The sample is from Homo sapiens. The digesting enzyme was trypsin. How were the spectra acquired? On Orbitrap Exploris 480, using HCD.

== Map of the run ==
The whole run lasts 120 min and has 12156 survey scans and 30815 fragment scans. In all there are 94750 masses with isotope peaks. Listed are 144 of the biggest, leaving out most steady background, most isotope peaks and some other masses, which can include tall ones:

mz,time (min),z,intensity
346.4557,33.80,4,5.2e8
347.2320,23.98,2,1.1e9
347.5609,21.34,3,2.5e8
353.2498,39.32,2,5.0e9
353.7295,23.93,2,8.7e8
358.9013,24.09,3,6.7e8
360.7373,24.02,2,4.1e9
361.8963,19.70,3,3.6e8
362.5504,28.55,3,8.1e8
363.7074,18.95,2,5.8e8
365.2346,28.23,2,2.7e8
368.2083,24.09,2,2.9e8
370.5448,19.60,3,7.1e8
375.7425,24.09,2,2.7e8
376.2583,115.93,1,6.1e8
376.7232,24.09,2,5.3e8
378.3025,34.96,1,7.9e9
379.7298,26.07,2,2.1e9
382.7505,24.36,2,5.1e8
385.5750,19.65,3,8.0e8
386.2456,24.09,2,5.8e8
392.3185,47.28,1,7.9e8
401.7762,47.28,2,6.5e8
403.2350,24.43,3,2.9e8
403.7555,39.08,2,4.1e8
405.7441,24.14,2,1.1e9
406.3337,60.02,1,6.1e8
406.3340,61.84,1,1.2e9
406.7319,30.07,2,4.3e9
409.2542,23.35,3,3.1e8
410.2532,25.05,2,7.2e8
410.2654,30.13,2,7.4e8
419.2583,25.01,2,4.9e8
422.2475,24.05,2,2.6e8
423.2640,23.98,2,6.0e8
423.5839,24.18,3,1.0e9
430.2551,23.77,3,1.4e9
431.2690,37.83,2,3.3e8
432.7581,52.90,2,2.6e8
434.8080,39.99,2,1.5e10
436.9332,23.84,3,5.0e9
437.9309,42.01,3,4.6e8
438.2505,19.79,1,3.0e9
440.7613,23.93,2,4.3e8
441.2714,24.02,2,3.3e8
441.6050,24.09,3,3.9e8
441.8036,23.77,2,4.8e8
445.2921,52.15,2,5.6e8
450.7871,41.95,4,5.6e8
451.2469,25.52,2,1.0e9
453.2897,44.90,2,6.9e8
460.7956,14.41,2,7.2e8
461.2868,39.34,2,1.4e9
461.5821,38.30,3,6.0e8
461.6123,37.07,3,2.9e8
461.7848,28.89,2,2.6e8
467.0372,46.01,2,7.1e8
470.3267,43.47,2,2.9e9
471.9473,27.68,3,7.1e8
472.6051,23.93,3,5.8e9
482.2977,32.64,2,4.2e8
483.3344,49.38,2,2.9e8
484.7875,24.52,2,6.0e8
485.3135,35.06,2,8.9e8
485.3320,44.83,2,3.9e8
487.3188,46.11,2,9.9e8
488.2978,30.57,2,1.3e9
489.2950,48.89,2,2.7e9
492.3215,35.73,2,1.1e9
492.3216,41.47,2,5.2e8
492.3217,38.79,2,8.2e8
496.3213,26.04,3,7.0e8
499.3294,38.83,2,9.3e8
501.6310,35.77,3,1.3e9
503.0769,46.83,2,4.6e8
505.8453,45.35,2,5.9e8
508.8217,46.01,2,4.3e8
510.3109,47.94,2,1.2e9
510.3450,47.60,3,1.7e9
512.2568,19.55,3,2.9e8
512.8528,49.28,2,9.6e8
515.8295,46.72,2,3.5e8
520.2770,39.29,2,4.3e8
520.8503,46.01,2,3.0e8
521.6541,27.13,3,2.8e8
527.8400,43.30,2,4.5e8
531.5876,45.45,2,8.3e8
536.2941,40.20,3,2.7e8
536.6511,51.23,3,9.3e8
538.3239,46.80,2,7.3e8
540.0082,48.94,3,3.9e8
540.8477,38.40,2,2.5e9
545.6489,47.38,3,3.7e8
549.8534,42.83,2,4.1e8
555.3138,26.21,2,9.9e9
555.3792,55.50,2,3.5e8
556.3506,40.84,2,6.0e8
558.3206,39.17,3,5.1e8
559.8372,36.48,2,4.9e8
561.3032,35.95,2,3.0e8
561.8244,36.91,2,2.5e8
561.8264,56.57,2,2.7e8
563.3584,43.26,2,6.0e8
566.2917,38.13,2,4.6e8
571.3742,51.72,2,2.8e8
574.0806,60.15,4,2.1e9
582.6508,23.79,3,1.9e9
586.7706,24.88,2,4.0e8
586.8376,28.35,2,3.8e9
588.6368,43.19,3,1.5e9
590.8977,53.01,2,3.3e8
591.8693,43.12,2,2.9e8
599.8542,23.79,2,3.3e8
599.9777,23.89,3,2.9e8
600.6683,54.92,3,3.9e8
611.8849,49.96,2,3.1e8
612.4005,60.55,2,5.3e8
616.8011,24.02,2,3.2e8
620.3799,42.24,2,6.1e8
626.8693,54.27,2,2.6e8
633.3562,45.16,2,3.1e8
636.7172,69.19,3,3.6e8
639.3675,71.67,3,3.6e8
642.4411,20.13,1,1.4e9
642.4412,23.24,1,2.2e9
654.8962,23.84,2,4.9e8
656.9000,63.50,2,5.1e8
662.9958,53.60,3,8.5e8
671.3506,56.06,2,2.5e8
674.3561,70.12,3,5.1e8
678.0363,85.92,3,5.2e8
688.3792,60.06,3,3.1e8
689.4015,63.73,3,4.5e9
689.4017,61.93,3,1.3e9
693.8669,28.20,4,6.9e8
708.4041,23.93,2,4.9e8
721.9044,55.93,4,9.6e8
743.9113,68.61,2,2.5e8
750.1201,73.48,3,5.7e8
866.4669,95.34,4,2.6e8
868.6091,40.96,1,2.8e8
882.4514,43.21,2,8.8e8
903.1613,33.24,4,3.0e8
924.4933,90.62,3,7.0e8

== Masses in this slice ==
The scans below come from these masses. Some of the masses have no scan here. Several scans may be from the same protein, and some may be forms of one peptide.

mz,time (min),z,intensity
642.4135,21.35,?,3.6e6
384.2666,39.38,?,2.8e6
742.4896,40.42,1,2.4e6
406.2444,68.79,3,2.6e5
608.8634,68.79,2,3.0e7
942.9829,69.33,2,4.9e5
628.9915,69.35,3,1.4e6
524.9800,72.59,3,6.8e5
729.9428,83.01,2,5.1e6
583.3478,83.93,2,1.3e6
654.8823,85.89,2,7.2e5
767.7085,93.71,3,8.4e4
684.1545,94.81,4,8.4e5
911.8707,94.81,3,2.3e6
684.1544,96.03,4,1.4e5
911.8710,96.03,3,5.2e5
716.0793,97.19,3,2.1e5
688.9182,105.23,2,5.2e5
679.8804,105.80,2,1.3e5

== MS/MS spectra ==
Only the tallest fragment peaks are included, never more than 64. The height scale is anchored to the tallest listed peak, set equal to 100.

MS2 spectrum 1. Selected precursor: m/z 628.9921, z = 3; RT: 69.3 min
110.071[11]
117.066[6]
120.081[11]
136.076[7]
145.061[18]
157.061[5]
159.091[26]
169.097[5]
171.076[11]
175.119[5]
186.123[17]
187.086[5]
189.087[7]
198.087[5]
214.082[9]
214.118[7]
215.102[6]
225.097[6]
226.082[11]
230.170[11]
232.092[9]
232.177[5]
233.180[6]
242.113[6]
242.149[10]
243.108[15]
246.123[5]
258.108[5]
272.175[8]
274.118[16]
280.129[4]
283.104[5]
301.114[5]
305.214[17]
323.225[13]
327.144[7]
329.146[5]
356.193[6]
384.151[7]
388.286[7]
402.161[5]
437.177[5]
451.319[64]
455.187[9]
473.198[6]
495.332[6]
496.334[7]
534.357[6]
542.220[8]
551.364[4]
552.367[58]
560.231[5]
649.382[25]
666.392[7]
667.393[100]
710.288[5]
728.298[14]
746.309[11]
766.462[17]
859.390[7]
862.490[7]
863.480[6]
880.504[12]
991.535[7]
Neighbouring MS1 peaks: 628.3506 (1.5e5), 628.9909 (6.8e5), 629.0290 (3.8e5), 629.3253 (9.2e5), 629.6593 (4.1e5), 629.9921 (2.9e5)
Call: SGSSTASWIQNVDTK[+304.2071] (prob. 0.99)
Protein: Apolipoprotein B-100 (APOB, P04114)
Explained peaks:
451.319 → y1
552.367 → y2
667.393 → y3
766.462 → y4
880.504 → y5
145.061 → b2
232.092 → b3
534.357 → y2-H2O
649.382 → y3-H2O
862.490 → y5-H2O
863.480 → y5-NH3
991.535 → y6-NH3
214.082 → b3-H2O
301.114 → b4-H2O
402.161 → b5-H2O
473.198 → b6-H2O
560.231 → b7-H2O
746.309 → b8-H2O
859.390 → b9-H2O
117.066 → a2
171.076 → internal ST-H2O
186.123 → internal NV-CO
189.087 → internal ST
214.118 → internal NV
215.102 → internal VD
242.149 → internal IQ
243.108 → internal QN
246.123 → internal SW-CO
274.118 → internal SW
329.146 → internal NVD
356.193 → internal IQN
159.091 → imm. W
305.214 → cleaved tag

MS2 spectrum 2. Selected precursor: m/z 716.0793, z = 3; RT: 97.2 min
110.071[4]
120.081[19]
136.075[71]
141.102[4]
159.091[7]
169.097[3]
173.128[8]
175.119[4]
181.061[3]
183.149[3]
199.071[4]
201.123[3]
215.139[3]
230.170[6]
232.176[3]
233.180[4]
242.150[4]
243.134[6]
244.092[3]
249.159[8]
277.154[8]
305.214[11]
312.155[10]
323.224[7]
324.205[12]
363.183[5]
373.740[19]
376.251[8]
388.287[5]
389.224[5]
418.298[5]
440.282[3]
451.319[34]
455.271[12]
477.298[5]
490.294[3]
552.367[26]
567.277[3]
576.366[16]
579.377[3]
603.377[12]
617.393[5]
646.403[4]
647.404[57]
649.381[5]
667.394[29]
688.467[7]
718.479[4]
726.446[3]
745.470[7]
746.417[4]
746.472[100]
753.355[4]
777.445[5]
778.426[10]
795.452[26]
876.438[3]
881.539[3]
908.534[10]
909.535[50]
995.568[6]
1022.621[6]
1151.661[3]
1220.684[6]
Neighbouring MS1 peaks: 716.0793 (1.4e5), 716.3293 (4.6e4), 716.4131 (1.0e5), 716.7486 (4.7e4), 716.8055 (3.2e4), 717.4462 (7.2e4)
Call: [+304.2071]-ATVAVYLESLQDTK[+304.2071] (prob. 0.99)
Protein: Apolipoprotein B-100 (APOB, P04114)
Explained peaks:
451.319 → y1
552.367 → y2
667.394 → y3
795.452 → y4
908.534 → y5
995.568 → y6
376.251 → b1
477.298 → b2
576.366 → b3
647.404 → b4
746.472 → b5
909.535 → b6
1022.621 → b7
1151.661 → b8
649.381 → y3-H2O
777.445 → y4-H2O
778.426 → y4-NH3
389.224 → y4-H2O(2+)
1220.684 → b9-H2O
718.479 → a5
881.539 → a6
173.128 → internal TV-CO
201.123 → internal TV
215.139 → internal LE-CO
242.150 → internal LQ
243.134 → internal LE
244.092 → internal QD
249.159 → internal YL-CO
277.154 → internal YL
136.075 → imm. Y
305.214 → cleaved tag

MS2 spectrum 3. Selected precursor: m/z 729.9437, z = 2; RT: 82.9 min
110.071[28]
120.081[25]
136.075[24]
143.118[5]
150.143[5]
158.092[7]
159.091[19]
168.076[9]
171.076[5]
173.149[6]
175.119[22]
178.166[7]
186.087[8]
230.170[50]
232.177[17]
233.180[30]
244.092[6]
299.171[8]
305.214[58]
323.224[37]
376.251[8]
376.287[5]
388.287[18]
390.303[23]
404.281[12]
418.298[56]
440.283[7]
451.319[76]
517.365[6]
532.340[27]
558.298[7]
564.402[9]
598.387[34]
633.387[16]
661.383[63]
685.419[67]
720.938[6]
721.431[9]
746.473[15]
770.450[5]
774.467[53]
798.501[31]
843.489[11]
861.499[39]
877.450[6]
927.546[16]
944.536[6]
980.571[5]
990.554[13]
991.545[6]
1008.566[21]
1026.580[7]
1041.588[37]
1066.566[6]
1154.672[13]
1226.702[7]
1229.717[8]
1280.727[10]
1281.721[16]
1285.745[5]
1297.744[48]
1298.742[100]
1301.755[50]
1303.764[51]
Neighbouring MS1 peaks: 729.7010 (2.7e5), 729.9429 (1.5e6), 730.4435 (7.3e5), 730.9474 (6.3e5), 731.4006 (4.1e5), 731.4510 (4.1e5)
Call: [+304.2071]-LNELSFK[+304.2071] (prob. 0.98)
Protein: Apolipoprotein B-100 (APOB, P04114) (or a close relative)
Explained peaks:
451.319 → y1
598.387 → y2
685.419 → y3
798.501 → y4
927.546 → y5
1041.588 → y6
418.298 → b1
532.340 → b2
661.383 → b3
774.467 → b4
861.499 → b5
1008.566 → b6
843.489 → b5-H2O
990.554 → b6-H2O
991.545 → b6-NH3
390.303 → a1
633.387 → a3
746.473 → a4
980.571 → a6
720.938 → p-H2O(2+)
721.431 → p-NH3(2+)
244.092 → internal NE
120.081 → imm. F
305.214 → cleaved tag

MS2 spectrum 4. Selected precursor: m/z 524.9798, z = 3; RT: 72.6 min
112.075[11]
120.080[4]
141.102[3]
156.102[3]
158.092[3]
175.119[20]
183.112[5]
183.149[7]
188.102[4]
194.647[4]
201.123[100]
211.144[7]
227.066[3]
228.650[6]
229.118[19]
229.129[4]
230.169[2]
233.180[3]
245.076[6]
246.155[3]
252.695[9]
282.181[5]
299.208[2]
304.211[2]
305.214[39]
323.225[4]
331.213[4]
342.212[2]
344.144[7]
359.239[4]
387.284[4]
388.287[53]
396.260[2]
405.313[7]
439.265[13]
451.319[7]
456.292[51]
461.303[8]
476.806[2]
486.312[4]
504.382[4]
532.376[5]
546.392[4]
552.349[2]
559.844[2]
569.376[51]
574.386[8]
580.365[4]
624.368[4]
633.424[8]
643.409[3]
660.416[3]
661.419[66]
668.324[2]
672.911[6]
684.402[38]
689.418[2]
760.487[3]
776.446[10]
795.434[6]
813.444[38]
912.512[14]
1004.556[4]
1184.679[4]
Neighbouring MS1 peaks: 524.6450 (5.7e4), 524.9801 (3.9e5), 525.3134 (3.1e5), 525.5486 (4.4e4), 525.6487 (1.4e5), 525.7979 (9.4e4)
Call: DLK[+304.2071]VEDIPLAR (prob. 0.99)
Protein: Apolipoprotein B-100 (APOB, P04114)
Explained peaks:
175.119 → y1
246.155 → y2
359.239 → y3
456.292 → y4
228.650 → y4(2+)
569.376 → y5
684.402 → y6
813.444 → y7
912.512 → y8
672.911 → y9(2+)
229.118 → b2
661.419 → b3
331.213 → b3(2+)
760.487 → b4
1004.556 → b6
158.092 → y1-NH3
229.129 → y2-NH3
342.212 → y3-NH3
439.265 → y4-NH3
552.349 → y5-NH3
795.434 → y7-H2O
643.409 → b3-H2O
201.123 → a2
633.424 → a3
183.149 → internal IP-CO
211.144 → internal IP
227.066 → internal ED-H2O
245.076 → internal ED
282.181 → internal PLA
344.144 → internal VED
504.382 → internal K[+304.2071]V-CO
532.376 → internal K[+304.2071]V
546.392 → internal LK[+304.2071]
776.446 → internal K[+304.2071]VED
305.214 → cleaved tag

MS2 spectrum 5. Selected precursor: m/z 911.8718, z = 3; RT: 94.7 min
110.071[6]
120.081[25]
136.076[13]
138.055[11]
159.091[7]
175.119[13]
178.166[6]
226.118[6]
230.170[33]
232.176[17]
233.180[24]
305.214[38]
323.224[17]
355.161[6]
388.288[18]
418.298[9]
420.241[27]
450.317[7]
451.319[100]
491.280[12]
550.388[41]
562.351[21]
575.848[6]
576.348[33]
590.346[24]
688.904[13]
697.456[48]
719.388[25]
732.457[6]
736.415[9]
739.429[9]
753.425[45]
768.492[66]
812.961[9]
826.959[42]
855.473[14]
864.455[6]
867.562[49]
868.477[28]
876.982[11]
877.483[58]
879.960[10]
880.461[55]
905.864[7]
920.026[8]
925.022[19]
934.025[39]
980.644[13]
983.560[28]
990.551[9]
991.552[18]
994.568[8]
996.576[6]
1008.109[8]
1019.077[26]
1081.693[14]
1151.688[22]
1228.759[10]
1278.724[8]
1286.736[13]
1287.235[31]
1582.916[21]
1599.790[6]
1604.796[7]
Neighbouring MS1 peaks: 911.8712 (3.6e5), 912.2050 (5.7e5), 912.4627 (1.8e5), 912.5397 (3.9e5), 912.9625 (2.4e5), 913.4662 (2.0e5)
Call: [+304.2071]-DAVEK[+304.2071]PQEFTIVAFVK[+304.2071] (prob. 0.99)
Protein: Apolipoprotein B-100 (APOB, P04114)
Explained peaks:
451.319 → y1
550.388 → y2
697.456 → y3
768.492 → y4
867.562 → y5
980.644 → y6
1081.693 → y7
1228.759 → y8
1582.916 → y11
1008.109 → y12(2+)
420.241 → b1
491.280 → b2
590.346 → b3
719.388 → b4
1151.688 → b5
576.348 → b5(2+)
688.904 → b7(2+)
753.425 → b8(2+)
826.959 → b9(2+)
877.483 → b10(2+)
934.025 → b11(2+)
983.560 → b12(2+)
1019.077 → b13(2+)
868.477 → b10-H2O(2+)
925.022 → b11-H2O(2+)
562.351 → a3
905.864 → p-H2O(3+)
226.118 → internal PQ
355.161 → internal PQE
732.457 → internal AVEK[+304.2071]
120.081 → imm. F
305.214 → cleaved tag

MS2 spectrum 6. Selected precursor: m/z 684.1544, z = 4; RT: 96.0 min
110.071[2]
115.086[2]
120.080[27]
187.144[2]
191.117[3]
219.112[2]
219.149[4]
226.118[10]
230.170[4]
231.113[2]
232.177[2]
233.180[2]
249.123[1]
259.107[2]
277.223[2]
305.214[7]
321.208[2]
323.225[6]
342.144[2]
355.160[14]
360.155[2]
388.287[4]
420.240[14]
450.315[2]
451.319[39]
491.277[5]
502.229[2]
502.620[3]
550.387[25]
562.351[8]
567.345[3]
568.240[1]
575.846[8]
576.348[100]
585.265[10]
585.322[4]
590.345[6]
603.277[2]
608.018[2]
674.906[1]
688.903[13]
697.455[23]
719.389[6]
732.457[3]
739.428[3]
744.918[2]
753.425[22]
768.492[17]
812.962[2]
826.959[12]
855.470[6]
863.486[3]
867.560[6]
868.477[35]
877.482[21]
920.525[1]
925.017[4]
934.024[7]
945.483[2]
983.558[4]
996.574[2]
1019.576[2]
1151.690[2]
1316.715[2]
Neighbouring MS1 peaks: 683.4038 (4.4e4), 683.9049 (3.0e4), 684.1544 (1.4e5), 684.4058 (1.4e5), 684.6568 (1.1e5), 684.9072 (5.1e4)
Same neutral mass as scan 5, at another charge. The peaks in common include that scan's b10(2+), b11(2+), b12(2+), y1, y2, y3, y4 and y5.
Call: [+304.2071]-DAVEK[+304.2071]PQEFTIVAFVK[+304.2071] (prob. 0.99)
Protein: Apolipoprotein B-100 (APOB, P04114)
Explained peaks:
451.319 → y1
550.387 → y2
697.455 → y3
768.492 → y4
867.560 → y5
420.240 → b1
491.277 → b2
590.345 → b3
719.389 → b4
1151.690 → b5
576.348 → b5(2+)
688.903 → b7(2+)
753.425 → b8(2+)
826.959 → b9(2+)
877.482 → b10(2+)
934.024 → b11(2+)
983.558 → b12(2+)
567.345 → b5-H2O(2+)
744.918 → b8-NH3(2+)
868.477 → b10-H2O(2+)
925.017 → b11-H2O(2+)
562.351 → a3
191.117 → internal AF-CO
219.112 → internal AF
226.118 → internal PQ
231.113 → internal FT-H2O
249.123 → internal FT
355.160 → internal PQE
502.229 → internal PQEF
603.277 → internal PQEFT
732.457 → internal AVEK[+304.2071]
120.080 → imm. F
305.214 → cleaved tag

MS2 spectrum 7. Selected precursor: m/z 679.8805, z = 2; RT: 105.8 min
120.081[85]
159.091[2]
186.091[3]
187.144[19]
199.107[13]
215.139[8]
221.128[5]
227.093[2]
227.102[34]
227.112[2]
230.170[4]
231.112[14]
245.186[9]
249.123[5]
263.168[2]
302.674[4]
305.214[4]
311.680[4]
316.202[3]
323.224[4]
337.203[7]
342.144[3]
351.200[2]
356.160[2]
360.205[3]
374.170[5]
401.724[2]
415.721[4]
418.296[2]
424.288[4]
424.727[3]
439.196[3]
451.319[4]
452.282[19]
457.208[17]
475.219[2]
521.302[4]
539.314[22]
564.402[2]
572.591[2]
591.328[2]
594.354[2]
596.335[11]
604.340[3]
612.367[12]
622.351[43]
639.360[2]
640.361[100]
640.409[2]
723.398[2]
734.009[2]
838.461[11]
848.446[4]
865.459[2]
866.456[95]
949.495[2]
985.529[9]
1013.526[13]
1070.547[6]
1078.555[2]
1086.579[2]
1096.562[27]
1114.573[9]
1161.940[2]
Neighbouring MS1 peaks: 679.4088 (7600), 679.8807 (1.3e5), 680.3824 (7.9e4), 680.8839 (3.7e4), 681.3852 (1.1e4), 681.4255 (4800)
Call: [+304.2071]-FSTPEFTIL (prob. 0.99)
Protein: Apolipoprotein B-100 (APOB, P04114)
Explained peaks:
245.186 → y2
452.282 → b1
539.314 → b2
640.361 → b3
866.456 → b5
1013.526 → b6
1114.573 → b7
521.302 → b2-H2O
848.446 → b5-H2O
1096.562 → b7-H2O
424.288 → a1
612.367 → a3
838.461 → a5
985.529 → a6
1086.579 → a7
187.144 → internal TI-CO
199.107 → internal TP
215.139 → internal TI
221.128 → internal FT-CO
227.102 → internal PE
231.112 → internal FT-H2O
249.123 → internal FT
356.160 → internal PEF-H2O
374.170 → internal PEF
475.219 → internal TPEF
120.081 → imm. F
305.214 → cleaved tag

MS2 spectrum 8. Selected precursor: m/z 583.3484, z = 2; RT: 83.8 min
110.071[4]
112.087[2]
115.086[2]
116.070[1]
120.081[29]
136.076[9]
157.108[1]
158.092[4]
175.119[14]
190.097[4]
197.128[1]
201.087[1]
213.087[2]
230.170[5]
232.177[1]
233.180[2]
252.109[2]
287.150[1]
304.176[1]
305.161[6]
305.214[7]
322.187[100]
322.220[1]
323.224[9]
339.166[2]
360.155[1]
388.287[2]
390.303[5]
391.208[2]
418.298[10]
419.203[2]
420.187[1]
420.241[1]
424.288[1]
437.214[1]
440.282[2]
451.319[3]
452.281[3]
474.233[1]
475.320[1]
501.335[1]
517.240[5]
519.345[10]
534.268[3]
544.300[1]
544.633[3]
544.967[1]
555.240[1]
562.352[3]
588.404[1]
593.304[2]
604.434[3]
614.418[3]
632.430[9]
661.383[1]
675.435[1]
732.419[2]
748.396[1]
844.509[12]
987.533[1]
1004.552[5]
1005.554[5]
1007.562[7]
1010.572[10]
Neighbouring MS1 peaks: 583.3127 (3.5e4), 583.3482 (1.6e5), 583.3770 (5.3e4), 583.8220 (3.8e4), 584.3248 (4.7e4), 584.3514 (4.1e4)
Call: [+304.2071]-ITLPDFR (prob. 0.99)
Protein: Apolipoprotein B-100 (APOB, P04114)
Explained peaks:
175.119 → y1
322.187 → y2
437.214 → y3
534.268 → y4
748.396 → y6
418.298 → b1
519.345 → b2
632.430 → b3
844.509 → b5
157.108 → y1-H2O
158.092 → y1-NH3
304.176 → y2-H2O
305.161 → y2-NH3
419.203 → y3-H2O
420.187 → y3-NH3
517.240 → y4-NH3
501.335 → b2-H2O
614.418 → b3-H2O
390.303 → a1
604.434 → a3
213.087 → internal PD
360.155 → internal PDF
112.087 → imm. R-NH3
120.081 → imm. F
305.214 → cleaved tag

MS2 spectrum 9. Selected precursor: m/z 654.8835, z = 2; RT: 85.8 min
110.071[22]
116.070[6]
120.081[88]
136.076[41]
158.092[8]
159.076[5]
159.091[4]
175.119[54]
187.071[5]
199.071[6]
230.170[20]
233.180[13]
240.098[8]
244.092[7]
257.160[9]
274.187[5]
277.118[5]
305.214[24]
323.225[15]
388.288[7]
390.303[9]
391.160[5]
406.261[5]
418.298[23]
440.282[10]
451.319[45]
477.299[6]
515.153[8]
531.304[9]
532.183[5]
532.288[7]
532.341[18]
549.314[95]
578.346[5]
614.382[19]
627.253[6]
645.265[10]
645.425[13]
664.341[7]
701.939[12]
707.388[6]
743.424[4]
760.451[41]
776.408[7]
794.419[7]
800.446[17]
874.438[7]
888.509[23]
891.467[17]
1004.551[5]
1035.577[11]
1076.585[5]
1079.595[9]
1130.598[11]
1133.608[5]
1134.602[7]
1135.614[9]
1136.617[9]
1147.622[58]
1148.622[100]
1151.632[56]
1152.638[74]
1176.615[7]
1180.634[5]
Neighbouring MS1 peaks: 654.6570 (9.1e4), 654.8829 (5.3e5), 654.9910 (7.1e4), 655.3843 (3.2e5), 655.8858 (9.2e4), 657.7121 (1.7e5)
Call: [+304.2071]-INIDQFVR (prob. 0.99)
Protein: Apolipoprotein B-100 (APOB, P04114)
Explained peaks:
175.119 → y1
274.187 → y2
549.314 → y4
664.341 → y5
891.467 → y7
418.298 → b1
532.341 → b2
645.425 → b3
760.451 → b4
888.509 → b5
1035.577 → b6
158.092 → y1-NH3
257.160 → y2-NH3
531.304 → y4-H2O
532.288 → y4-NH3
874.438 → y7-NH3
743.424 → b4-NH3
390.303 → a1
391.160 → internal DQF
120.081 → imm. F
305.214 → cleaved tag

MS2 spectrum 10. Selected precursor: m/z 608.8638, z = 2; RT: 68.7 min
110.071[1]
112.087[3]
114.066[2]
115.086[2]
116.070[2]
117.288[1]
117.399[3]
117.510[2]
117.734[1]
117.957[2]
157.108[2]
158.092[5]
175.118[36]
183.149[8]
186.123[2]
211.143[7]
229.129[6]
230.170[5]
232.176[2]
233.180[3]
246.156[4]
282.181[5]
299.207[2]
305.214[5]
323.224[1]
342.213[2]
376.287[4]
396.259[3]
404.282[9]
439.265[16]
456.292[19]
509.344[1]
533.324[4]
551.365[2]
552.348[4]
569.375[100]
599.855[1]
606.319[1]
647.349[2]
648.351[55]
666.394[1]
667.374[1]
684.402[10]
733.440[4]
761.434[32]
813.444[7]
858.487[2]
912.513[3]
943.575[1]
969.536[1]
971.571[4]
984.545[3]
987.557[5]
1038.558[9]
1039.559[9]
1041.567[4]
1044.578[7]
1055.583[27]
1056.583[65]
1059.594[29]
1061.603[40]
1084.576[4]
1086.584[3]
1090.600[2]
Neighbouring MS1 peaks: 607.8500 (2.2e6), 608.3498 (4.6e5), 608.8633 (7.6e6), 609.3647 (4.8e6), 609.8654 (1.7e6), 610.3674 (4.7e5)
Against scan 4, this peptide measures about 356.20 Da lighter. The peaks in common include that scan's y1, y2, y4, y5, y6 and y7. Moved by the same mass: that scan's b4 to 404.282 (b1 here), b6 to 648.351 (b3 here).
Call: [+304.2071]-VEDIPLAR (prob. 0.99)
Protein: Apolipoprotein B-100 (APOB, P04114)
Explained peaks:
175.118 → y1
246.156 → y2
456.292 → y4
569.375 → y5
684.402 → y6
813.444 → y7
404.282 → b1
533.324 → b2
648.351 → b3
761.434 → b4
858.487 → b5
971.571 → b6
157.108 → y1-H2O
158.092 → y1-NH3
229.129 → y2-NH3
342.213 → y3-NH3
439.265 → y4-NH3
552.348 → y5-NH3
666.394 → y6-H2O
667.374 → y6-NH3
376.287 → a1
733.440 → a4
943.575 → a6
599.855 → p-H2O(2+)
183.149 → internal IP-CO
211.143 → internal IP
282.181 → internal PLA
112.087 → imm. R-NH3
305.214 → cleaved tag

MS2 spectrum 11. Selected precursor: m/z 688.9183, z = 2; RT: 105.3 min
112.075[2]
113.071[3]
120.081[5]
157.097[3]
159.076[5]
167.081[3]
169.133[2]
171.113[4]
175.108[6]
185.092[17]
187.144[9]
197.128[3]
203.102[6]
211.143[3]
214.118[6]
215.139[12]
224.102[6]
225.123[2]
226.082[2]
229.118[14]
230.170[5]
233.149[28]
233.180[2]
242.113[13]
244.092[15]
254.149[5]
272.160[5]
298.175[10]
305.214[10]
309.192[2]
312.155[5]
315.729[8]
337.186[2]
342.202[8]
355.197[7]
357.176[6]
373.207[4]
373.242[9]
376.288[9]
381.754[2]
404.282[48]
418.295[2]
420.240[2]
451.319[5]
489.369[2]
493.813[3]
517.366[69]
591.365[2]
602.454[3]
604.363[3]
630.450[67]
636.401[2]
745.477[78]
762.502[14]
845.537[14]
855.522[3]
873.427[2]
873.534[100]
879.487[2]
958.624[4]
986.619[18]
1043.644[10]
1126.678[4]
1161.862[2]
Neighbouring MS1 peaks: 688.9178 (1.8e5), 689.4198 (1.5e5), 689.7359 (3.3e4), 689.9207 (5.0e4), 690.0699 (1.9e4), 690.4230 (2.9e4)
Call: [+304.2071]-VLLDQLGTTI (prob. 0.99)
Protein: Apolipoprotein B-100 (APOB, P04114)
Explained peaks:
233.149 → y2
404.282 → b1
517.366 → b2
630.450 → b3
745.477 → b4
873.534 → b5
986.619 → b6
1043.644 → b7
215.139 → y2-H2O
373.207 → y4-H2O
855.522 → b5-H2O
1126.678 → b8-H2O
376.288 → a1
489.369 → a2
602.454 → a3
845.537 → a5
958.624 → a6
159.076 → internal GT
171.113 → internal LG
175.108 → internal TT-CO
185.092 → internal TT-H2O
203.102 → internal TT
229.118 → internal LD
244.092 → internal DQ
254.149 → internal LGT-H2O
272.160 → internal LGT
342.202 → internal LLD
357.176 → internal LDQ
305.214 → cleaved tag

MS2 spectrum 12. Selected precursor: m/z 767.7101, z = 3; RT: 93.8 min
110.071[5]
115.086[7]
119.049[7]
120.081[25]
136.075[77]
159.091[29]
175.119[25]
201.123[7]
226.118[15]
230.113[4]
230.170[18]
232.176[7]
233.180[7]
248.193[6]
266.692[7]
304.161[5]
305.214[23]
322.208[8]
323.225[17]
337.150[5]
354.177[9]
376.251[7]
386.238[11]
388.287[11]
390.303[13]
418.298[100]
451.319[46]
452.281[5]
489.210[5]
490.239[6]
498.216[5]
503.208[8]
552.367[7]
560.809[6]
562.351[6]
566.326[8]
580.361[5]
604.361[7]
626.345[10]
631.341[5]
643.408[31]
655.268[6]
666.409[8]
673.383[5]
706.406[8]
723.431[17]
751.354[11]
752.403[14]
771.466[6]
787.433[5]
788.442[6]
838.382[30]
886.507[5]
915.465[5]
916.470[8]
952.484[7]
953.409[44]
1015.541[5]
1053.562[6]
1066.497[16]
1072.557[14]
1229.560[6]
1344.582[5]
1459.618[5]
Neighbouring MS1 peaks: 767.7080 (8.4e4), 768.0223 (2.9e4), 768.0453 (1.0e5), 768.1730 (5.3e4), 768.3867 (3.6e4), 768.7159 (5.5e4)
Call: [+304.2071]-LPQQAN[+0.9840]DYLN[+0.9840]SFNWER (prob. 0.95)
Protein: Apolipoprotein B-100 (APOB, P04114)
Explained peaks:
175.119 → y1
304.161 → y2
490.239 → y3
751.354 → y5
838.382 → y6
953.409 → y7
1066.497 → y8
1229.560 → y9
1344.582 → y10
1459.618 → y11
418.298 → b1
643.408 → b3
771.466 → b4
1072.557 → b7
390.303 → a1
226.118 → internal PQ
354.177 → internal PQQ
655.268 → internal PQQAN[+0.9840]D
120.081 → imm. F
136.075 → imm. Y
159.091 → imm. W
305.214 → cleaved tag

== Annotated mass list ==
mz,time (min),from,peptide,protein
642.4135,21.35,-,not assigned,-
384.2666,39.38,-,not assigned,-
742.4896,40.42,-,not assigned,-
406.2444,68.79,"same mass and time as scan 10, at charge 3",[+304.2071]-VEDIPLAR,APOB
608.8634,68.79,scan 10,[+304.2071]-VEDIPLAR,APOB
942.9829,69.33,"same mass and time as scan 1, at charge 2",SGSSTASWIQNVDTK[+304.2071],APOB
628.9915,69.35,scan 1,SGSSTASWIQNVDTK[+304.2071],APOB
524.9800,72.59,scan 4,DLK[+304.2071]VEDIPLAR,APOB
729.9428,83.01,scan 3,[+304.2071]-LNELSFK[+304.2071],APOB (or a close relative)
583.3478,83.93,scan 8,[+304.2071]-ITLPDFR,APOB
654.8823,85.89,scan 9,[+304.2071]-INIDQFVR,APOB
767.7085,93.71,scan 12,[+304.2071]-LPQQAN[+0.9840]DYLN[+0.9840]SFNWER,APOB
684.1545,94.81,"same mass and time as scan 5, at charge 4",[+304.2071]-DAVEK[+304.2071]PQEFTIVAFVK[+304.2071],APOB
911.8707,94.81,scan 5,[+304.2071]-DAVEK[+304.2071]PQEFTIVAFVK[+304.2071],APOB
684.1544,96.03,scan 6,[+304.2071]-DAVEK[+304.2071]PQEFTIVAFVK[+304.2071],APOB
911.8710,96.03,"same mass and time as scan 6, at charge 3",[+304.2071]-DAVEK[+304.2071]PQEFTIVAFVK[+304.2071],APOB
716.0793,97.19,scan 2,[+304.2071]-ATVAVYLESLQDTK[+304.2071],APOB
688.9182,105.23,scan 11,[+304.2071]-VLLDQLGTTI,APOB
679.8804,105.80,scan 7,[+304.2071]-FSTPEFTIL,APOB

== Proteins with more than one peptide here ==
- Scans 1, 2, 3, 4, 5, 6, 7, 8, 9, 10, 11 and 12: 11 peptides of Apolipoprotein B-100 (APOB, P04114). These scans cover residues 2044-2059, 2102-2109, 2118-2133, 2241-2255, 2296-2305, 2404-2410, 2475-2488, 2645-2653 and 2695-2712 of its 4563 residues. 1 of the peptides could also come from a close relative.